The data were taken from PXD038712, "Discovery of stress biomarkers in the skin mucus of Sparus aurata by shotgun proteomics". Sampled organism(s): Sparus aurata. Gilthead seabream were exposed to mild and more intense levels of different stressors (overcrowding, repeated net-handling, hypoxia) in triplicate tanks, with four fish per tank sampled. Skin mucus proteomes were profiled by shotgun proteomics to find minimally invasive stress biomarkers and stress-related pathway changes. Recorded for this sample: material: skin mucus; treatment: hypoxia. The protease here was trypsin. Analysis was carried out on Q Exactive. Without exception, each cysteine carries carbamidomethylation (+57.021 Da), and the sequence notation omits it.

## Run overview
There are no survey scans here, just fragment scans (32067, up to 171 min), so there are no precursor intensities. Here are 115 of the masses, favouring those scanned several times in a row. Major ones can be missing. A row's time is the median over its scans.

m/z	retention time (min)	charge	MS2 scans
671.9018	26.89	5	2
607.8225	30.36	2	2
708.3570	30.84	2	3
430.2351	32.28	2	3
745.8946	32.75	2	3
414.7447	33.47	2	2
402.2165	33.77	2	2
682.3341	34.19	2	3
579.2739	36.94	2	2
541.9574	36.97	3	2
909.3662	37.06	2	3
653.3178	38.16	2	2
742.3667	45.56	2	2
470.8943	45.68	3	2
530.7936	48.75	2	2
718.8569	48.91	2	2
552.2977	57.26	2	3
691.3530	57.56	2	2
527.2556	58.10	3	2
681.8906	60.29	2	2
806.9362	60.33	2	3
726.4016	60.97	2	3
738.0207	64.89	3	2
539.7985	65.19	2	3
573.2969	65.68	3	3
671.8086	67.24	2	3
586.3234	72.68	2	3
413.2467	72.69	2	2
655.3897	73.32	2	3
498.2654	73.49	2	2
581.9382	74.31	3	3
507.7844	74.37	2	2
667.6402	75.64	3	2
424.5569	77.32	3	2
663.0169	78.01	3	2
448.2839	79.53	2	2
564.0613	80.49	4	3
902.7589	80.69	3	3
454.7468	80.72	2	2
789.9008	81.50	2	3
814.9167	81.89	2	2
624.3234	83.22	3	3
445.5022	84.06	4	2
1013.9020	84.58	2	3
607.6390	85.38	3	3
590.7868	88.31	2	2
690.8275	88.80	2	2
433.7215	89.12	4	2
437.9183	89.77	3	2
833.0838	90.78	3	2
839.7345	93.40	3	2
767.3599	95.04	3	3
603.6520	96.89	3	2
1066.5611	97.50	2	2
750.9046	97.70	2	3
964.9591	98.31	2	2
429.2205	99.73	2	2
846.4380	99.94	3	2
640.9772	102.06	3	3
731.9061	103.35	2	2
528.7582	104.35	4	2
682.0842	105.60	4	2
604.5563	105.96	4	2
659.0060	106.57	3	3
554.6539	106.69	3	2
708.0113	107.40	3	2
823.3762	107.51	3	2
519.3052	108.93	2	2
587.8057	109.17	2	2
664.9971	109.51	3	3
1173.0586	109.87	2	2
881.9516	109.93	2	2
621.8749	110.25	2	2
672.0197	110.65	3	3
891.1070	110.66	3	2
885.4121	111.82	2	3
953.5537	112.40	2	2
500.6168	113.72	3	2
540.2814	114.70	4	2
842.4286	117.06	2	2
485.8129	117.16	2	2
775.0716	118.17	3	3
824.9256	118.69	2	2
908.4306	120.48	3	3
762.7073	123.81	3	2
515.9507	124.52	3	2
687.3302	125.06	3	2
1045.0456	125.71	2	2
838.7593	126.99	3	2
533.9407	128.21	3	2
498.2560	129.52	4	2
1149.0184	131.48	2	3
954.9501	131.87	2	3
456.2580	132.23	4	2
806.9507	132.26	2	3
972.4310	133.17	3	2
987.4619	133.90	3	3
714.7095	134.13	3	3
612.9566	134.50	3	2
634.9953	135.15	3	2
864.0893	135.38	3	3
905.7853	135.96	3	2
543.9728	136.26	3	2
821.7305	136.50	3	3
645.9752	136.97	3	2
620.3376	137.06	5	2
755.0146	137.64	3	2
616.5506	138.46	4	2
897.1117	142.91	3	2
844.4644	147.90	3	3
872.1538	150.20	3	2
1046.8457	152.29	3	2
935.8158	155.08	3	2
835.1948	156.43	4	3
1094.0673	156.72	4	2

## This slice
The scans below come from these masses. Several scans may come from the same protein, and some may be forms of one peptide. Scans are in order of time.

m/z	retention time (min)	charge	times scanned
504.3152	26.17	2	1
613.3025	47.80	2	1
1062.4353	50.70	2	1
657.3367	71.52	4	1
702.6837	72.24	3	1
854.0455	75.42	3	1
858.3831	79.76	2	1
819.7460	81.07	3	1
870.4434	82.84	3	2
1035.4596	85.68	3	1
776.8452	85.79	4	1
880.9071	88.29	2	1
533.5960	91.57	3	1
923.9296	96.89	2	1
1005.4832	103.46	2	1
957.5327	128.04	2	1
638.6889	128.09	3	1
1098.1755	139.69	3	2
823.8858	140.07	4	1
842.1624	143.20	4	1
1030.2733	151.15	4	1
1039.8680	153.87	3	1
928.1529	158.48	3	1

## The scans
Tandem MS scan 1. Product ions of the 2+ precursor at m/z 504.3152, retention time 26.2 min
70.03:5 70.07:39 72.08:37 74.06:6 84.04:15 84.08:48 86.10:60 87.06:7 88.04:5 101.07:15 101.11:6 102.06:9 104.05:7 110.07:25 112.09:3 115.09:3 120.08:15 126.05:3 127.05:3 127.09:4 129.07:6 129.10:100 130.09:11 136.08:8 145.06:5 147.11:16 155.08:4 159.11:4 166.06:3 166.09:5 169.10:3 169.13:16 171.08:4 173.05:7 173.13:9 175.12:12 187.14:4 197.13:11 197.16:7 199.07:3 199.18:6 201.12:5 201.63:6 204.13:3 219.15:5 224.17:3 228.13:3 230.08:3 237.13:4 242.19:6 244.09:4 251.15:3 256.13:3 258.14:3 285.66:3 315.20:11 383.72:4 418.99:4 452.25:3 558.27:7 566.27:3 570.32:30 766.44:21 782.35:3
Proposed peptide: KIPVPSAPAK
Est. probability: 90%
Not ruled out: nothing close
Protein: Microtubule-associated protein RP/EB family member 1 (MAPRE2, A0A671UPX8)
Marked peaks:
129.10 y1-H2O
86.10 imm L/I
84.08 imm K-NH3
70.07 imm P
72.08 imm V
570.32 y6
766.44 y8
147.11 y1
315.20 y3
130.09 y1-NH3
242.19 b2
101.11 a1
201.12 y2-NH3
383.72 y8^2+
285.66 y6^2+
256.13 int. PSA
228.13 y5-H2O^2+
224.17 b2-H2O
452.25 int. PVPSA

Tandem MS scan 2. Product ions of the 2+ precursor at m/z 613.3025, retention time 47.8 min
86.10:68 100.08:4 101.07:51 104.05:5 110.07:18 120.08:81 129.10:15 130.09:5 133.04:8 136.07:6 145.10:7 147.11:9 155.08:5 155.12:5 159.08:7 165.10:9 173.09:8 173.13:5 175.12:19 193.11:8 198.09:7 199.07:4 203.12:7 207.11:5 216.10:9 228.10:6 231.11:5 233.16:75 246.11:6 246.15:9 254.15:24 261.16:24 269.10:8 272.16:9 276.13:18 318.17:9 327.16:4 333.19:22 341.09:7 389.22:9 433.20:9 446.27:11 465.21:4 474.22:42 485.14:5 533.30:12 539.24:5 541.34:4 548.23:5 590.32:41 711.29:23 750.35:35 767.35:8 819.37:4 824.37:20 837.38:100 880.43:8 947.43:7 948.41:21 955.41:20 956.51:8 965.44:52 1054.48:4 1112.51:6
Proposed peptide: LFQSCGSLSAR
Est. probability: 99%
Not ruled out: nothing close
Protein: Glypican-1 (GPC1, A0A671XN67)
Marked peaks:
837.38 y8
120.08 imm F
233.16 a2
86.10 imm L/I
965.44 y9
101.07 imm Q
474.22 y9-H2O^2+
590.32 y6
750.35 y7
261.16 b2
333.19 y3
948.41 y9-NH3
175.12 y1
276.13 int. FQ
533.30 y5
446.27 y4
216.10 int. QS
389.22 b3
246.15 y2
133.04 imm C(cam)
947.43 y9-H2O
159.08 int. SA
198.09 int. QS-H2O
1112.51 y10
819.37 y8-H2O
Looks chimeric with: ATVMIYDDGNK [z=2] - y1 147.11, b2 173.09, b3 272.16, y3 318.17, y4 433.20, y5 548.23, y6 711.29, y7 824.37, y8 955.41, y9 1054.48

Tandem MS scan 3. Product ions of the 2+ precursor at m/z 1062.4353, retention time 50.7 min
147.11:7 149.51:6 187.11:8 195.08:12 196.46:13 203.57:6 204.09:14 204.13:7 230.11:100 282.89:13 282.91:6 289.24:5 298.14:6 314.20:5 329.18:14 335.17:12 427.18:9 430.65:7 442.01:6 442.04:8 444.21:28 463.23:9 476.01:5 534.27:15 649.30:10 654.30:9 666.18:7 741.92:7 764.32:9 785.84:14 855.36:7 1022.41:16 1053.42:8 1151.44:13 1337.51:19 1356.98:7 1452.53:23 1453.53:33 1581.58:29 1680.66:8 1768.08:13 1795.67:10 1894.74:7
Proposed peptide: TQVDVEN[+0.9840]GEEEEDDAQMGK
Est. probability: 99%
Not ruled out: nothing close
Protein: Lamin B2 (LMNB2, A0A671Y0Q6)
Marked peaks:
230.11 b2
1453.53 y13 13C
1581.58 y14
444.21 b4
1452.53 y13
1337.51 y12
1022.41 y9
534.27 y5
329.18 b3
1151.44 y10
335.17 y3
1795.67 y16
649.30 y6
463.23 y4
427.18 b4-NH3
764.32 y7
654.30 b6-H2O
1053.42 parent-H2O^2+
187.11 y2-NH3
204.13 y2
1894.74 y17
147.11 y1

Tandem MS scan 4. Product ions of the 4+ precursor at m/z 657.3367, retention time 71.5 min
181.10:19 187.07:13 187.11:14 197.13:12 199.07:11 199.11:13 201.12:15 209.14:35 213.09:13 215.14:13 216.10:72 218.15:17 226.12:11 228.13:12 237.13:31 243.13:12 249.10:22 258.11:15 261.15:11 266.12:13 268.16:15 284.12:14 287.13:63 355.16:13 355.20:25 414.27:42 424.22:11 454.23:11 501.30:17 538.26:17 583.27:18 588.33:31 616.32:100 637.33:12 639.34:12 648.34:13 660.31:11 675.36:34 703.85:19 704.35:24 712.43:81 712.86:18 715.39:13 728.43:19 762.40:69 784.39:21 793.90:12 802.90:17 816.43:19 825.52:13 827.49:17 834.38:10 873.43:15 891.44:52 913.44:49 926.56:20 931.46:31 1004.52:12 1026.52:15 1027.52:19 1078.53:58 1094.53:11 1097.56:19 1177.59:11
Proposed peptide: QHTVTFKPDAAVEPTIESSSSPVAK
Est. probability: 90%
Not ruled out: nothing close
Protein: VRK serine/threonine kinase 3 (vrk3, A0A671YKY3)
Marked peaks:
762.40 y8
891.44 y9
414.27 y4
675.36 y7
588.33 y6
355.20 int. SPVA
704.35 b13-NH3^2+
249.10 b2-NH3
703.85 b13-H2O^2+
583.27 int. PDAAVE
712.86 b13^2+
218.15 y2
501.30 y5
802.90 b15-H2O^2+
873.43 y9-H2O
201.12 y2-NH3
258.11 int. DAA
268.16 int. PVA
284.12 int. PDA
648.34 b12^2+
355.16 int. PDAA
266.12 b2
639.34 b12-H2O^2+
1004.52 y10
454.23 int. PDAAV
Looks chimeric with: MSYDTVPMVNR [z=2] - y5 616.32, y6 715.39, y7 816.43, y8 931.46, y9 1094.53

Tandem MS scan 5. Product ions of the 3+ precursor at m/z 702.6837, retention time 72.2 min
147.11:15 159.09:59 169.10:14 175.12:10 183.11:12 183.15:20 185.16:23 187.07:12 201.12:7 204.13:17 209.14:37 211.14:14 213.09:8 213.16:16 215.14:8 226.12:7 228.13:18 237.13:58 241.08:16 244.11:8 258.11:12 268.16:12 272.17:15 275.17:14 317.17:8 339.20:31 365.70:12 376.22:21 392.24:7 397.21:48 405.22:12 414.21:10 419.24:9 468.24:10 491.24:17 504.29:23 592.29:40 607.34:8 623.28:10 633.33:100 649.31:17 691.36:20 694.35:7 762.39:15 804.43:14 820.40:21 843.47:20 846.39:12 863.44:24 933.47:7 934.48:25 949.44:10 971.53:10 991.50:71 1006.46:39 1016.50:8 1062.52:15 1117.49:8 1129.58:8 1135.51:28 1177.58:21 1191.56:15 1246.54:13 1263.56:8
Proposed peptide: HVPAVEPLQEGEEVTDTAGK
Est. probability: 99%
Not ruled out: nothing close
Protein: VRK serine/threonine kinase 3 (vrk3, A0A671YKY3)
Marked peaks:
633.33 b6
237.13 b2
397.21 int. PAVE
592.29 y6
1006.46 y10
209.14 a2
339.20 int. PLQ
1135.51 y11
504.29 b5
820.40 y8
376.22 y4
183.15 int. PL-CO
691.36 y7
843.47 b8
491.24 y5
204.13 y2
147.11 y1
169.10 int. PA
275.17 y3
211.14 int. PL
1246.54 y12-NH3
187.07 int. EG
258.11 int. QE
365.70 b7^2+
405.22 b4
183.11 int. VT-H2O
268.16 int. VPA
949.44 y9
623.28 y12-H2O^2+
468.24 int. EPLQ
971.53 b9
1263.56 y12
607.34 int. PAVEPL
317.17 b6^2+
1117.49 y11-H2O
201.12 int. VT
Looks chimeric with: GAVWGATLNTDATK [z=2] - b3 228.13, b4 414.21, y6 649.31, y7 762.39, y8 863.44, y9 934.48, y10 991.50, y11 1177.58

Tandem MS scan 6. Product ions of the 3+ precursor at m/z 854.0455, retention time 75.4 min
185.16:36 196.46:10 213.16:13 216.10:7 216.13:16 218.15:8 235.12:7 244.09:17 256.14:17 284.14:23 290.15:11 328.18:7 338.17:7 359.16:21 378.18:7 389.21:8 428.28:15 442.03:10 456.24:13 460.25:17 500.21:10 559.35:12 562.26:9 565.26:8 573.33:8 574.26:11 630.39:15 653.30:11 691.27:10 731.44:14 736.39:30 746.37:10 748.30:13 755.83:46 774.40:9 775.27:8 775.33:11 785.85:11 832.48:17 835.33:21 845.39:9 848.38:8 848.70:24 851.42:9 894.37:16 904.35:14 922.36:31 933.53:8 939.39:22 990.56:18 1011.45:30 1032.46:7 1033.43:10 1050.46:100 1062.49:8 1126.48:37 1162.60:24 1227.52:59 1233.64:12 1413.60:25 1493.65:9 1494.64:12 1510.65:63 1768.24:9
Proposed peptide: RSDCTAGSSKPWTDCDYLAVDR
Est. probability: 99%
Not ruled out: nothing close
Protein: Cystatin kininogen-type domain-containing protein (kng1, A0A671TP38)
Marked peaks:
1050.46 b10
1510.65 y12
1227.52 y10
755.83 y12^2+
1126.48 y9
922.36 b9
1011.45 y8
736.39 y6
1413.60 y11
284.14 int. PW
359.16 b3
835.33 b8
256.14 int. PW-CO
460.25 y4
216.13 int. SK
894.37 a9
904.35 b9-H2O
748.30 b7
574.26 b11^2+
290.15 y2
775.33 b14^2+
691.27 b6
1033.43 b10-NH3
500.21 int. PWTD
851.42 y7
389.21 y3
565.26 b11-H2O^2+
775.27 int. PWTDCD
573.33 y5
216.10 int. AGS

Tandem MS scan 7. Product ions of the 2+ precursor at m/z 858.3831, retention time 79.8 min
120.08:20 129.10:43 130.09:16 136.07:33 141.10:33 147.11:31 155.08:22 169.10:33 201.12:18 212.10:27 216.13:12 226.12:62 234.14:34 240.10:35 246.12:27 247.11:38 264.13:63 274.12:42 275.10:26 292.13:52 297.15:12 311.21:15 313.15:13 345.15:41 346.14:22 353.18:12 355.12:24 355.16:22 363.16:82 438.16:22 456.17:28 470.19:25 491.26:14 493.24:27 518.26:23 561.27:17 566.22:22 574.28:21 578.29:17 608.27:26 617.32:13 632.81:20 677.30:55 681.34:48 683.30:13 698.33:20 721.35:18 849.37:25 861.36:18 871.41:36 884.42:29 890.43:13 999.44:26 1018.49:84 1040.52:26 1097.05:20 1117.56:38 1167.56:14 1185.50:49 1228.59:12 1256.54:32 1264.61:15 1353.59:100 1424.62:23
Proposed peptide: QYAPAGEDYLDCVSK
Est. probability: 99%
Not ruled out: nothing close
Protein: Glypican-1 (GPC1, A0A671XN67)
Marked peaks:
1353.59 y12
363.16 b3
264.13 a2
226.12 int. PAG
677.30 y12^2+
292.13 b2
1185.50 y10
129.10 y1-H2O
274.12 b2-H2O
345.15 b3-H2O
234.14 y2
136.07 imm Y
141.10 int. AP-CO
169.10 int. AP
1256.54 y11
147.11 y1
884.42 y7
493.24 y4
608.27 y5
275.10 b2-NH3
999.44 y8
470.19 int. PAGED
849.37 parent-H2O^2+
1424.62 y13
346.14 b3-NH3
355.16 int. PAGE
721.35 y6
130.09 y1-NH3
297.15 int. APAG
216.13 y2-H2O
Looks chimeric with: FFPGSTPPASPQPPPAQPEAPENSK [z=3] - y5 574.28, y8 871.41, y11 1167.56, y12 1264.61

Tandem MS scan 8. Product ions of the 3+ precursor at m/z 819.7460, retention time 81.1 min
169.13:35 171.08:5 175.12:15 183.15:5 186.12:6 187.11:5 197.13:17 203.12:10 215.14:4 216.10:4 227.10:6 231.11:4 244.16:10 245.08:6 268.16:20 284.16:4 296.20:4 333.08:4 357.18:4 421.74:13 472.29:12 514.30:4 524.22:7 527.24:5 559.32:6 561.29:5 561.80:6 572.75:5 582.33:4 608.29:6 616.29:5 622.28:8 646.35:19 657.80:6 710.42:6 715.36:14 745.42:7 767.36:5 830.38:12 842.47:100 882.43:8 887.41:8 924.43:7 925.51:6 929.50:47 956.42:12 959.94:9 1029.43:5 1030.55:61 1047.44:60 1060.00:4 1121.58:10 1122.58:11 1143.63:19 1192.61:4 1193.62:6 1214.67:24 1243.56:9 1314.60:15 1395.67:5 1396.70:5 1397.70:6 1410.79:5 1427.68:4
Proposed peptide: KAEESAVDGCPVAITSPVSSPISR
Est. probability: 99%
Not ruled out: nothing close
Protein: VRK serine/threonine kinase 3 (vrk3, A0A671YKY3)
Marked peaks:
842.47 y8
1030.55 y10
1047.44 b10
929.50 y9
169.13 int. PV-CO
1214.67 y12
268.16 int. PVA
1143.63 y11
646.35 y6
197.13 int. PV
1314.60 b13
175.12 y1
715.36 b7
421.74 y8^2+
830.38 b8
472.29 y4
1243.56 b12
887.41 b9
622.28 b12^2+
745.42 y7
524.22 b10^2+
657.80 b13^2+
559.32 y5
572.75 b11^2+
1410.79 y14
1029.43 b10-H2O
527.24 b5-H2O
616.29 b6
187.11 int. VS
284.16 int. SPV
215.14 int. IT
1427.68 b14
333.08 int. DGC

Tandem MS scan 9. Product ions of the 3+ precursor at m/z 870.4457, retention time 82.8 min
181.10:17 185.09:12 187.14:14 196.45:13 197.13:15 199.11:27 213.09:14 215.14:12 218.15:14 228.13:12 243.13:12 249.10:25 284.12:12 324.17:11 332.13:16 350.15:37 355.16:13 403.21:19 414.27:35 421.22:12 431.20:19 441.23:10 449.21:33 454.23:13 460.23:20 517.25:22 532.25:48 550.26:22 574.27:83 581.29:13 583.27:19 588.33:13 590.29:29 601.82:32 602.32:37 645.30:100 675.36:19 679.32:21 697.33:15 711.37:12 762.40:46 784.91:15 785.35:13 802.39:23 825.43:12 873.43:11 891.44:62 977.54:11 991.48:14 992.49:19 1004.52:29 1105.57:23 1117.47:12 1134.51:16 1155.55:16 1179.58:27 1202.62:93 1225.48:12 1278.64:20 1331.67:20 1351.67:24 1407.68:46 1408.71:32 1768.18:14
Against scan 4, the neutral mass is about 17.00 Da lighter. Shared peaks include scan 4's y2, y4, y6, y7, y8, y9 and y10.
Proposed peptide: [-17.0265]-QHTVTFKPDAAVEPTIESSSSPVAK
Est. probability: 99%
Not ruled out: nothing close
Protein: VRK serine/threonine kinase 3 (vrk3, A0A671YKY3)
Marked peaks:
1202.62 y12
891.44 y9
532.25 b5-H2O
1407.68 b13
762.40 y8
602.32 y12^2+ 13C
350.15 b3
414.27 y4
449.21 b4
601.82 y12^2+
1004.52 y10
590.29 b11^2+
199.11 int. PT
1179.58 b11
249.10 b2
1105.57 y11
550.26 b5
679.32 b6-H2O
1331.67 y13
1278.64 b12
675.36 y7
583.27 int. PDAAVE
431.20 b4-H2O
181.10 int. PT-H2O
332.13 b3-H2O
197.13 int. PV
697.33 b6
213.09 int. PD
218.15 y2
187.14 int. TI-CO
355.16 int. PDAA
581.29 b11-H2O^2+
588.33 y6
454.23 int. PDAAV
825.43 b7
421.22 a4
215.14 int. TI
284.12 int. PDA
243.13 int. IE
185.09 int. SP
873.43 y9-H2O
441.23 int. EPTI

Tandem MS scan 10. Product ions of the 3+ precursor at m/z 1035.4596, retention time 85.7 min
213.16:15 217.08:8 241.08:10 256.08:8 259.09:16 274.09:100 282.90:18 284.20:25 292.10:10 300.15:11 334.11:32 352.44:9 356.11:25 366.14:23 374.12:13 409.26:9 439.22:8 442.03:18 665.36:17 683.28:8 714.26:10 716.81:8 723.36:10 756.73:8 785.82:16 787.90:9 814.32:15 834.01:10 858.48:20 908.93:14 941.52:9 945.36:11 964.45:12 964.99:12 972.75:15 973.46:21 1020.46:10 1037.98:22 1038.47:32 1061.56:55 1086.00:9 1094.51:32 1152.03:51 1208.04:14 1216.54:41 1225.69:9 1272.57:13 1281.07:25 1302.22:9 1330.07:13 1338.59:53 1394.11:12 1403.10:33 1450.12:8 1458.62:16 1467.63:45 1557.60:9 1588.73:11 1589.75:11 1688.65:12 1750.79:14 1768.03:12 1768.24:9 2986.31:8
Proposed peptide: AVEEDEEDLEENEEDEQIRRELEEK
Est. probability: 90%
Not ruled out: nothing close
Protein: Proteasome assembly chaperone 1 (psmg1, A0A671TTW9)
Marked peaks:
1338.59 y21^2+
1152.03 y18^2+
1467.63 y23^2+
1216.54 y19^2+
1403.10 y22^2+
1038.47 y16^2+ 13C
1094.51 y17^2+
1281.07 y20^2+
356.11 int. EED-H2O
1037.98 y16^2+
973.46 y15^2+
665.36 y10^2+
1458.62 y23-H2O^2+
908.93 y14^2+
1208.04 y19-NH3^2+
374.12 int. EED
1330.07 y21-NH3^2+
1272.57 y20-NH3^2+
1394.11 y22-H2O^2+
964.45 y15-H2O^2+
300.15 b3
1086.00 y17-NH3^2+

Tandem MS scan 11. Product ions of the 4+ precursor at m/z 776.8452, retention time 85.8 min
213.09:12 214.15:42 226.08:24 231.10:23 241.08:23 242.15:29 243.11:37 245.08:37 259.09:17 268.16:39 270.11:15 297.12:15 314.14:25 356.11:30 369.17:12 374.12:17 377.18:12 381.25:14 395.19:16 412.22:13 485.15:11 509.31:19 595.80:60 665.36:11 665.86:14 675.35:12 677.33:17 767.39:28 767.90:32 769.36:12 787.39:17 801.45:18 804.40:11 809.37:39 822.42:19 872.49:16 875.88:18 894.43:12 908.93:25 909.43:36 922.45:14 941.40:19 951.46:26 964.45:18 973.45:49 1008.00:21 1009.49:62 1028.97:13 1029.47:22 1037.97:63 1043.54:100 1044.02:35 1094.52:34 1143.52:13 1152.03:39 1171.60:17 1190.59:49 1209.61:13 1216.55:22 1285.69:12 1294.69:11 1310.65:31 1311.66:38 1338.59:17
The same neutral mass as scan 10, in a different charge state and at about the same time. Recurring here: scan 10's y14^2+, y15^2+, y16^2+, y17^2+, y18^2+, y19^2+ and y21^2+.
Proposed peptide: AVEEDEEDLEENEEDEQIRRELEEK
Est. probability: 90%
Not ruled out: nothing close
Protein: Proteasome assembly chaperone 1 (psmg1, A0A671TTW9)
Marked peaks:
1037.97 y16^2+
973.45 y15^2+
1152.03 y18^2+
909.43 y14^2+ 13C
1094.52 y17^2+
356.11 int. EED-H2O
908.93 y14^2+
1029.47 y16-NH3^2+
1216.55 y19^2+
964.45 y15-H2O^2+
1338.59 y21^2+
787.39 y12^2+
374.12 int. EED
1028.97 y16-H2O^2+
1143.52 y18-NH3^2+
Looks chimeric with: QITSISIGSAEGFNK [z=2] - b2 242.15, y8 809.37, y9 922.45, y10 1009.49, y12 1209.61, y13 1310.65

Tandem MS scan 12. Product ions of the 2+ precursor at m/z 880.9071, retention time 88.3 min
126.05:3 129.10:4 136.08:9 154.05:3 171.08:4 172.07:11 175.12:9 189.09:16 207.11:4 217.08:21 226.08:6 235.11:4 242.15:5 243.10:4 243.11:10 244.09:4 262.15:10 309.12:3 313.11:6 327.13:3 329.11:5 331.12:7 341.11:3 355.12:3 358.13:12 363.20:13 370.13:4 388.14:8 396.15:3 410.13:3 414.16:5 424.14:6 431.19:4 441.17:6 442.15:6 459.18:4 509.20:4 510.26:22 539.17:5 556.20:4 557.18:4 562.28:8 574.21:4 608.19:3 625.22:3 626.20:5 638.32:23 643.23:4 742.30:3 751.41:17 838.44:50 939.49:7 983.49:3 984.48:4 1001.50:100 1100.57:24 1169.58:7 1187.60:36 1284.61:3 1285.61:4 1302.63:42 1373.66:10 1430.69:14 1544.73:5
Proposed peptide: SENGADSVYSLQFTSR
Est. probability: 99%
Not ruled out: nothing close
Protein: Cystatin kininogen-type domain-containing protein (kng1, A0A671TP38)
Marked peaks:
1001.50 y8
838.44 y7
1302.63 y11
1187.60 y10
1100.57 y9
638.32 y5
510.26 y4
217.08 b2
751.41 y6
189.09 a2
1430.69 y13
363.20 y3
358.13 int. NGAD
172.07 int. NG
262.15 y2
1373.66 y12
243.11 int. NGA
175.12 y1
136.08 imm Y
388.14 b4
331.12 b3
1169.58 y10-H2O
226.08 int. EN-H2O
313.11 b3-H2O
442.15 b5-NH3
441.17 b5-H2O
242.15 int. LQ
1544.73 y14
574.21 b6
984.48 y8-NH3
459.18 b5
556.20 b6-H2O
244.09 int. EN
370.13 b4-H2O
643.23 b7-H2O
431.19 a5
1285.61 y11-H2O 13C
557.18 b6-NH3
742.30 b8-H2O
983.49 y8-H2O
1284.61 y11-H2O

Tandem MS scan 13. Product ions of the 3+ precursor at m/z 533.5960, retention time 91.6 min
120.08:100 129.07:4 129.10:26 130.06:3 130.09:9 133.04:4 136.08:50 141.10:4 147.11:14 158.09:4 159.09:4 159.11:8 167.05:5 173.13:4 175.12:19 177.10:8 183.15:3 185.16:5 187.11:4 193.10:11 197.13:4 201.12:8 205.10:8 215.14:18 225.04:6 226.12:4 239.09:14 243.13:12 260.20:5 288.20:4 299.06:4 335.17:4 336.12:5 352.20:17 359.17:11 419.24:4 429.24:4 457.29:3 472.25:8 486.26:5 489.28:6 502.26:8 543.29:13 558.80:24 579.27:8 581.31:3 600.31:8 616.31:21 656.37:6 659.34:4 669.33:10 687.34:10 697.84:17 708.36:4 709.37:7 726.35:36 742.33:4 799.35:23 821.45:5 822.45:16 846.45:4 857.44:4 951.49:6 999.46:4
Proposed peptide: RSDLQSLGYCMLR
Est. probability: 99%
Not ruled out: nothing close
Protein: VRK serine/threonine kinase 3 (vrk3, A0A671YKY3)
Marked peaks:
136.08 imm Y
799.35 y6
175.12 y1
359.17 b3
669.33 b6-H2O
687.34 b6
600.31 b5
472.25 b4
579.27 y4
999.46 y8
742.33 y5
659.34 a6
288.20 y2
133.04 imm C(cam)
335.17 b6-H2O^2+
419.24 y3
857.44 b8
158.09 y1-NH3

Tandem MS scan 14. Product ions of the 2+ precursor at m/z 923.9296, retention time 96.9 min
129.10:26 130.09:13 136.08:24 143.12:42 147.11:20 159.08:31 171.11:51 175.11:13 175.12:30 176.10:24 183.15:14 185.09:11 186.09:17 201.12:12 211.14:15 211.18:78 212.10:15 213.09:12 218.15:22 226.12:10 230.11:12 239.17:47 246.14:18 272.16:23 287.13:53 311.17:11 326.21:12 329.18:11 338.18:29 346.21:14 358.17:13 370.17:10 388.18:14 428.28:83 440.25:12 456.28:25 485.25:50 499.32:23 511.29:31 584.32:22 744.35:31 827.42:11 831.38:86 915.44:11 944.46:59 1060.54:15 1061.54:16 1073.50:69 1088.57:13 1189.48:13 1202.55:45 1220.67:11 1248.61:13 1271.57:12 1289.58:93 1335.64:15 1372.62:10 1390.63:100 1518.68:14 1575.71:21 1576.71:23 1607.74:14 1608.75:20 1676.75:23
Proposed peptide: AVTGQTSEELSCVFYR
Est. probability: 90%
Not ruled out: nothing close
Protein: Proteasome assembly chaperone 1 (psmg1, A0A671TTW9)
Marked peaks:
1390.63 y11
1289.58 y10
831.38 y6
1073.50 y8
944.46 y7
287.13 int. TGQ
171.11 b2
485.25 y3
1202.55 y9
143.12 a2
159.08 int. TG
744.35 y5
175.12 y1
338.18 y2
136.08 imm Y
272.16 b3
1576.71 y13 13C
1676.75 y14
584.32 y4
1575.71 y13
186.09 int. GQ
212.10 int. QT-H2O
388.18 int. TGQT
1518.68 y12
201.12 int. VT
230.11 int. QT
1271.57 y10-H2O
311.17 b4-H2O
329.18 b4
1372.62 y11-H2O

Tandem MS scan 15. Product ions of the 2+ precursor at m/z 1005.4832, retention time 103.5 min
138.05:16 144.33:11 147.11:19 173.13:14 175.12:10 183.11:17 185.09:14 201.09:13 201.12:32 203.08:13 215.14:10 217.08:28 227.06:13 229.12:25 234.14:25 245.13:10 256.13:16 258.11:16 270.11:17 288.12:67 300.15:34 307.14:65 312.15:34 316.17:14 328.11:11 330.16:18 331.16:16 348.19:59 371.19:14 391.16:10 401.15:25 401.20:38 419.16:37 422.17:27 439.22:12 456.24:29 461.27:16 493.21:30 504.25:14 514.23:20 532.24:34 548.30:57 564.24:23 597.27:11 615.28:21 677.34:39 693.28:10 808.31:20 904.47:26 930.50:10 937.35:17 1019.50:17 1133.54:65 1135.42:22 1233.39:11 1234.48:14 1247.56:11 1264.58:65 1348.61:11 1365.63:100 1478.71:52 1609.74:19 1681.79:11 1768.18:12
Proposed peptide: ISEAMLTMNDNIESINSK
Est. probability: 99%
Not ruled out: nothing close
Protein: Glypican-1 (GPC1, A0A671XN67)
Marked peaks:
1365.63 y12
288.12 int. SEA
1264.58 y11
1133.54 y10
348.19 y3
548.30 y5
1478.71 y13
677.34 y6
401.20 b4
419.16 int. SEAM
312.15 b3-H2O
532.24 b5
201.12 b2
217.08 int. SE
904.47 y8
234.14 y2
514.23 b5-H2O
1609.74 y14
147.11 y1
330.16 b3
1019.50 y9
183.11 b2-H2O
270.11 int. SEA-H2O
461.27 y4
331.16 y3-NH3
504.25 a5
173.13 a2
316.17 int. AML
203.08 int. AM
201.09 int. EA
1348.61 y12-NH3
1247.56 y11-NH3
215.14 int. LT
245.13 int. ML

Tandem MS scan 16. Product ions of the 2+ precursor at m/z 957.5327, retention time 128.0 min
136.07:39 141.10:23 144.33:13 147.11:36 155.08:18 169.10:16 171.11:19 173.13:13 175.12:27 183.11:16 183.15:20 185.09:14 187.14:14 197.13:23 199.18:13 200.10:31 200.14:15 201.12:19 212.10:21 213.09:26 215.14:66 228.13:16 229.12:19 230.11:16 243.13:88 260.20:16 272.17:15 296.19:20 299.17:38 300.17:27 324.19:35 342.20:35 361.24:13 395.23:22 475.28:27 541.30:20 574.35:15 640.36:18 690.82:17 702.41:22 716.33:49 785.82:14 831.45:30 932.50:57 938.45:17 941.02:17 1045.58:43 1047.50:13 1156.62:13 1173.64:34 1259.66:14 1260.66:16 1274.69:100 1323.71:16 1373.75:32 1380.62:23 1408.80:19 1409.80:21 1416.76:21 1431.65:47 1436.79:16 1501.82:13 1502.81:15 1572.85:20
Proposed peptide: ELVAQVTQLTEQVNTLK
Est. probability: 99%
Not ruled out: nothing close
Protein: Microtubule-associated protein RP/EB family member 1 (MAPRE2, A0A671UPX8)
Marked peaks:
1274.69 y11
243.13 b2
215.14 a2
932.50 y8
1045.58 y9
299.17 int. VAQ
147.11 y1
324.19 b3-H2O
342.20 b3
1173.64 y10
1373.75 y12
200.10 int. AQ
831.45 y7
475.28 y4
395.23 b4-H2O
702.41 y6
212.10 int. TQ-H2O
541.30 b5
1572.85 y14
171.11 int. VA
201.12 int. VT
640.36 b6
260.20 y2
183.11 int. VT-H2O
228.13 int. QV
230.11 int. TQ
1502.81 y13 13C
574.35 y5
200.14 int. QV-CO
1501.82 y13
173.13 int. VT-CO
361.24 y3
1156.62 y10-NH3

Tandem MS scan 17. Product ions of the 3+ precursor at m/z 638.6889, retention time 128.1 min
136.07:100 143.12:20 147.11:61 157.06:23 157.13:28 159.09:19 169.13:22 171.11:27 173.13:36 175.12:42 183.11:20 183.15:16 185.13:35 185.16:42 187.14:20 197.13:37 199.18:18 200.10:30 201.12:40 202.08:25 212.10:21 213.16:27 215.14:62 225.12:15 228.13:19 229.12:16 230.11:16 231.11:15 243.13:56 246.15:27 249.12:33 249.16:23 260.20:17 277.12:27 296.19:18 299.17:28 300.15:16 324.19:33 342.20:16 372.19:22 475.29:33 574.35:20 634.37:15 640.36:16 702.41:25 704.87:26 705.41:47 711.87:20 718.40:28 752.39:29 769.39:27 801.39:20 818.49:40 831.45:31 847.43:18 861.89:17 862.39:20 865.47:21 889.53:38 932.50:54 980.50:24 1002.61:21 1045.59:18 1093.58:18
Same neutral mass as scan 16, in a different charge state and at about the same time. Shared peaks include that scan's y1, y2, y4, y5, y6, y7, y8 and y9.
Proposed peptide: ELVAQVTQLTEQVNTLK
Est. probability: 99%
Not ruled out: nothing close
Protein: Microtubule-associated protein RP/EB family member 1 (MAPRE2, A0A671UPX8)
Marked peaks:
215.14 a2
147.11 y1
243.13 b2
932.50 y8
324.19 b3-H2O
475.29 y4
831.45 y7
299.17 int. VAQ
702.41 y6
574.35 y5
1045.59 y9
260.20 y2
640.36 b6
342.20 b3
225.12 b2-H2O

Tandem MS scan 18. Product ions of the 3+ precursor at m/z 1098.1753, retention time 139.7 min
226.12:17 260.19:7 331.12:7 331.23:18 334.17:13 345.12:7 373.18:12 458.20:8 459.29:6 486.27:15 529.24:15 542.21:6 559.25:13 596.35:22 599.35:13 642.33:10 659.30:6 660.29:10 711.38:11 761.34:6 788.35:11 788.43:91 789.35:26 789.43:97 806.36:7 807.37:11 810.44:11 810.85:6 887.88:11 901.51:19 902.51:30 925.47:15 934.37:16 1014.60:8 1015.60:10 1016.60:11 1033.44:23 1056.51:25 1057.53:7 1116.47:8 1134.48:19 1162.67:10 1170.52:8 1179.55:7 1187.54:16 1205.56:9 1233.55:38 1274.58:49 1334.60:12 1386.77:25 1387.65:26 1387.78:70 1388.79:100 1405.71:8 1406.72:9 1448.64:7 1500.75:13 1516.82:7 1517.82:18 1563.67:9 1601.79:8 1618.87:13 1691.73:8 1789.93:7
Proposed peptide: MMVDRDGEVTVTNDGATILSMMDVDHQIAK
Est. probability: 90%
Not ruled out: nothing close
Protein: T-complex protein 1 subunit epsilon (CCT5, A0A671XH78)
Marked peaks:
1274.58 y11
1233.55 b11
1056.51 y9
1033.44 b9
596.35 y5
1134.48 b10
331.23 y3
934.37 b8
1187.54 y10
925.47 y8
1500.75 y13
1334.60 b12
887.88 b17-H2O^2+
711.38 y6
810.44 y7
1563.67 b14
1205.56 a11
1170.52 y10-NH3
1116.47 b10-H2O
1601.79 y14
1691.73 b16
1448.64 b13
331.12 int. TND
810.85 b15^2+
459.29 y4

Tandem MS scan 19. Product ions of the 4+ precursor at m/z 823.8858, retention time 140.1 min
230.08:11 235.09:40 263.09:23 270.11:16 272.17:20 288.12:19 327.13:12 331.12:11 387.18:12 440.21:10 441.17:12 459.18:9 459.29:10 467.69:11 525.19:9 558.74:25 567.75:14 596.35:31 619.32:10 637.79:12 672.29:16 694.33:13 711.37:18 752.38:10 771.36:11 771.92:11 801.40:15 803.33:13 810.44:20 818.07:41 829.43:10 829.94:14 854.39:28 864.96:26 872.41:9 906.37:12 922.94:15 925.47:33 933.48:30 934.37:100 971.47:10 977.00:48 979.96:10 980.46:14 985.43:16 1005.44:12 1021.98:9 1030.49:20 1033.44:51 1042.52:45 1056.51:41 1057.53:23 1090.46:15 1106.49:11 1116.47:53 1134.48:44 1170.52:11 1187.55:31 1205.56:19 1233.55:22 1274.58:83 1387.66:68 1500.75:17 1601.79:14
The same neutral mass as scan 18, at another charge and at about the same time. Shared peaks include scan 18's y6, y7, y8, y9, y10, y11, y13 and y14.
Proposed peptide: MMVDRDGEVTVTNDGATILSMMDVDHQIAK
Est. probability: 99%
Not ruled out: nothing close
Protein: T-complex protein 1 subunit epsilon (CCT5, A0A671XH78)
Marked peaks:
934.37 b8
1274.58 y11
1387.66 y12
1116.47 b10-H2O
1033.44 b9
1134.48 b10
1056.51 y9
235.09 a2
925.47 y8
596.35 y5
1187.55 y10
558.74 b10-H2O^2+
263.09 b2
1233.55 b11
1030.49 y19^2+
810.44 y7
1205.56 a11
711.37 y6
1500.75 y13
801.40 y14^2+
922.94 y17^2+
1601.79 y14
567.75 b10^2+
980.46 y18^2+ 13C
694.33 y12^2+
1005.44 a9
387.18 int. GEVT
637.79 y11^2+
906.37 a8
467.69 b8^2+
230.08 int. ND
1170.52 y10-NH3
331.12 int. TND
1106.49 a10
459.29 y4
979.96 y18^2+
459.18 b8-NH3^2+
1021.98 y19-NH3^2+

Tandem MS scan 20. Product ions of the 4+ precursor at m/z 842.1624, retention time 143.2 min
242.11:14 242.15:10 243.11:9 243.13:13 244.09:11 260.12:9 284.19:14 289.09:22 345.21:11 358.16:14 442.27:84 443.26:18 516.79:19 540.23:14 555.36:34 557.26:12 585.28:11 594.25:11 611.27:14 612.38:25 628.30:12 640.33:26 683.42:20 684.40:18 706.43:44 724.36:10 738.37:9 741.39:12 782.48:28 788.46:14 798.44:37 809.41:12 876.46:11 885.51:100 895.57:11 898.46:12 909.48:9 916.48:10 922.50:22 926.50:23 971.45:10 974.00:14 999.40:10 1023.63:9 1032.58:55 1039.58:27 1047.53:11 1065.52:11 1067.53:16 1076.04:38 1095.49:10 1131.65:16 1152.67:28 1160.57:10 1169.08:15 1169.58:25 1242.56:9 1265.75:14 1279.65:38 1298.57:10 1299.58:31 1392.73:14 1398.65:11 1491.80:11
Proposed peptide: SNGANLAICQWGFDDEANHLLLQNELPAVR
Est. probability: 99%
Not ruled out: nothing close
Protein: T-complex protein 1 subunit epsilon (CCT5, A0A671XH78)
Marked peaks:
442.27 y4
1076.04 y19^2+
798.44 y7
555.36 y5
1152.67 y10
1039.58 y9
1169.58 y20^2+ 13C
926.50 y8
684.40 y6
1067.53 y19-NH3^2+
1169.08 y20^2+
974.00 y17^2+
611.27 b7-NH3
540.23 b6-NH3
1265.75 y11
628.30 b7
741.39 b8
557.26 b6
1047.53 y18^2+
724.36 b8-NH3
916.48 y16^2+
1160.57 y20-NH3^2+
909.48 y8-NH3
243.11 int. NGA

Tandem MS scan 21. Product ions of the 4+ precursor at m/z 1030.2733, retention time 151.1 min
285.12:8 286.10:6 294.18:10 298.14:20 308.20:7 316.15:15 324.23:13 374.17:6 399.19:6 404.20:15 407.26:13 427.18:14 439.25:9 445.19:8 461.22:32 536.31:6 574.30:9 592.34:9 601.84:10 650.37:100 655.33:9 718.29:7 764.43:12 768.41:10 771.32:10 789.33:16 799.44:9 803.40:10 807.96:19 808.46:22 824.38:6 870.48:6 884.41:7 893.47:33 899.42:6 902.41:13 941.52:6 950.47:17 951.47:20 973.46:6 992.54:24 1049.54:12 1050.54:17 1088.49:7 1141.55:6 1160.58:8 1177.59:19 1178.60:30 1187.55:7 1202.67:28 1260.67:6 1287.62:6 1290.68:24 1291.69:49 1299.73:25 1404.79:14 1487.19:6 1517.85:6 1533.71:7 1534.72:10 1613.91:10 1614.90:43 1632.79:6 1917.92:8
Proposed peptide: SGSAADTQAIADVVTYQLGFHSIELDEPPLVETAANLFK
Est. probability: 90%
Not ruled out: nothing close
Protein: Proteasome subunit beta (PSMB6, A0A671TWV3)
Marked peaks:
650.37 y12^2+
893.47 y8
1202.67 y11
1299.73 y12
992.54 y9
789.33 b9
407.26 y3
902.41 b10
764.43 y7
601.84 y11^2+
771.32 b9-H2O
1534.72 b16-NH3 13C
294.18 y2
439.25 int. PLVE
592.34 y5
285.12 b4-H2O
1533.71 b16-NH3
1088.49 b12
884.41 b10-H2O
1187.55 b13
718.29 b8
308.20 int. PPL
536.31 int. PPLVE
973.46 b11
374.17 b5

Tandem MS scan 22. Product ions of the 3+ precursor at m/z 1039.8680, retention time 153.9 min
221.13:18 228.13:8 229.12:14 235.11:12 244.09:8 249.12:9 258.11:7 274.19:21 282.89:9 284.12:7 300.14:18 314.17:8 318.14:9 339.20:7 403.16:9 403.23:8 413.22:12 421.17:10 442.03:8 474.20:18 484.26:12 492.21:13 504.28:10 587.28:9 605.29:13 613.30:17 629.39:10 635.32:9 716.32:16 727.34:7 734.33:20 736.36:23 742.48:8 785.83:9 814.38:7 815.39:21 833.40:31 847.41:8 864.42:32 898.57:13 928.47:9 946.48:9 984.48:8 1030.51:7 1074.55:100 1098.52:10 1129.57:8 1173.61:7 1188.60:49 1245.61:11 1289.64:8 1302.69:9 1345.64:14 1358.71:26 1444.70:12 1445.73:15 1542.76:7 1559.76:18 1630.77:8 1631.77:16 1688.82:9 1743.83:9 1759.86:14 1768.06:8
Proposed peptide: SFADALEVIPMALAENSGLNPIQTMTEVR
Est. probability: 90%
Not ruled out: nothing close
Protein: T-complex protein 1 subunit epsilon (CCT5, A0A671XH78)
Marked peaks:
1074.55 y9
1188.60 y10
864.42 y7
833.40 b8
1358.71 b13
736.36 y6
815.39 b8-H2O
274.19 y2
734.33 b7
474.20 b5-H2O
300.14 int. PMA
613.30 int. PMALAE
716.32 b7-H2O
1445.73 y13
1759.86 b17
229.12 int. EV
605.29 b6
492.21 b5
413.22 int. IPMA
235.11 b2
484.26 int. PMALA
1245.61 b12
504.28 y4
421.17 b4
635.32 y5
403.16 b4-H2O
587.28 b6-H2O
1688.82 y15
928.47 b9-H2O
946.48 b9
314.17 int. ALE
228.13 int. LN
244.09 int. EN
403.23 y3
1542.76 y14-NH3
339.20 int. PIQ
258.11 int. ADA

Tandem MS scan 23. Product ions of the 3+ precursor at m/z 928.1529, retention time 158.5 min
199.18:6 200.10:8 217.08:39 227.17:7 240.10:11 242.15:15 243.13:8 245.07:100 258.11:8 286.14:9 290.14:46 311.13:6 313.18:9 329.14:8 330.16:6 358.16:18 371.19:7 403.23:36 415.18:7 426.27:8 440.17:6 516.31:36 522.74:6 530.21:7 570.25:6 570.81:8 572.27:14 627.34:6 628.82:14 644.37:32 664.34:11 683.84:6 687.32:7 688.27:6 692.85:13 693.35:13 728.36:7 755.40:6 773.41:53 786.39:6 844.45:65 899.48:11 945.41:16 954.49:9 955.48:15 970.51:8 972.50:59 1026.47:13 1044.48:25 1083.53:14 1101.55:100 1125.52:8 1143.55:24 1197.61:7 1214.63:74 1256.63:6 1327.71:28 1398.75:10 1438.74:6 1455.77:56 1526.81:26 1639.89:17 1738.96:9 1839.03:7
Proposed peptide: DEIGDGTTGVVVLAGALLEQAEQLLDR
Est. probability: 99%
Not ruled out: nothing close
Protein: T-complex protein 1 subunit epsilon (CCT5, A0A671XH78)
Marked peaks:
1101.55 y9
245.07 b2
1214.63 y10
844.45 y7
972.50 y8
1455.77 y13
773.41 y6
290.14 y2
217.08 a2
403.23 y3
516.31 y4
644.37 y5
1327.71 y11
1526.81 y14
1044.48 b11
1143.55 b12
358.16 b3
1639.89 y15
945.41 b10
955.48 y8-NH3
242.15 int. QL
1083.53 y9-H2O
1026.47 b11-H2O
240.10 int. EQ-H2O
1398.75 y12
954.49 y8-H2O
313.18 int. LAGA
286.14 int. IGD
1738.96 y16
258.11 int. EQ
243.13 int. EI
329.14 int. EQA
200.10 int. QA
227.17 int. LL
415.18 b4
371.19 int. LEQ
1197.61 y10-NH3
530.21 b5
1438.74 y13-NH3
627.34 y5-NH3
688.27 b7
1256.63 b13
330.16 a3
311.13 int. EQA-H2O
199.18 int. LL-CO
755.40 y6-H2O

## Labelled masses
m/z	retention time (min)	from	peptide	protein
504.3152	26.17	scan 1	KIPVPSAPAK	MAPRE2
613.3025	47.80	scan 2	LFQSCGSLSAR	GPC1
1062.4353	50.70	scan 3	TQVDVEN[+0.9840]GEEEEDDAQMGK	LMNB2
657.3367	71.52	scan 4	QHTVTFKPDAAVEPTIESSSSPVAK	vrk3
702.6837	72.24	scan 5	HVPAVEPLQEGEEVTDTAGK	vrk3
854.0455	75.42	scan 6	RSDCTAGSSKPWTDCDYLAVDR	kng1
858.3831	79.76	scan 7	QYAPAGEDYLDCVSK	GPC1
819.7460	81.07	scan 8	KAEESAVDGCPVAITSPVSSPISR	vrk3
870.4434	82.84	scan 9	[-17.0265]-QHTVTFKPDAAVEPTIESSSSPVAK	vrk3
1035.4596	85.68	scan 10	AVEEDEEDLEENEEDEQIRRELEEK	psmg1
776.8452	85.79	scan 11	AVEEDEEDLEENEEDEQIRRELEEK	psmg1
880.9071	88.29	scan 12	SENGADSVYSLQFTSR	kng1
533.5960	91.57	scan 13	RSDLQSLGYCMLR	vrk3
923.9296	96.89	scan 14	AVTGQTSEELSCVFYR	psmg1
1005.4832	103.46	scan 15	ISEAMLTMNDNIESINSK	GPC1
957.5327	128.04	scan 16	ELVAQVTQLTEQVNTLK	MAPRE2
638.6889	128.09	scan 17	ELVAQVTQLTEQVNTLK	MAPRE2
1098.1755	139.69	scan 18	MMVDRDGEVTVTNDGATILSMMDVDHQIAK	CCT5
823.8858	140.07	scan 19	MMVDRDGEVTVTNDGATILSMMDVDHQIAK	CCT5
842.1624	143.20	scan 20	SNGANLAICQWGFDDEANHLLLQNELPAVR	CCT5
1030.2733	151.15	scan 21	SGSAADTQAIADVVTYQLGFHSIELDEPPLVETAANLFK	PSMB6
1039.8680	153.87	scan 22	SFADALEVIPMALAENSGLNPIQTMTEVR	CCT5
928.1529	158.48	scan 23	DEIGDGTTGVVVLAGALLEQAEQLLDR	CCT5

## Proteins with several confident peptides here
- Scans 1, 16 and 17: 2 peptides of Microtubule-associated protein RP/EB family member 1 (MAPRE2, A0A671UPX8). These scans cover residues 228-237 and 241-257 of its 341 residues.
- Scans 2, 7 and 15: 3 peptides of Glypican-1 (GPC1, A0A671XN67). These scans cover residues 179-193, 320-337 and 340-350 of its 551 residues.
- Scans 4, 5, 8, 9 and 13: 4 peptides of VRK serine/threonine kinase 3 (vrk3, A0A671YKY3). These scans cover residues 140-164, 196-219, 235-254 and 456-468 of its 566 residues.
- Scans 6 and 12: 2 peptides of Cystatin kininogen-type domain-containing protein (kng1, A0A671TP38). These scans cover residues 72-109 of its 380 residues.
- Scans 10, 11 and 14: 2 peptides of Proteasome assembly chaperone 1 (psmg1, A0A671TTW9). These scans cover residues 15-39 and 102-117 of its 279 residues.
- Scans 18, 19, 20, 22 and 23: 4 peptides of T-complex protein 1 subunit epsilon (CCT5, A0A671XH78). These scans cover residues 60-89, 100-126, 294-323 and 450-478 of its 541 residues.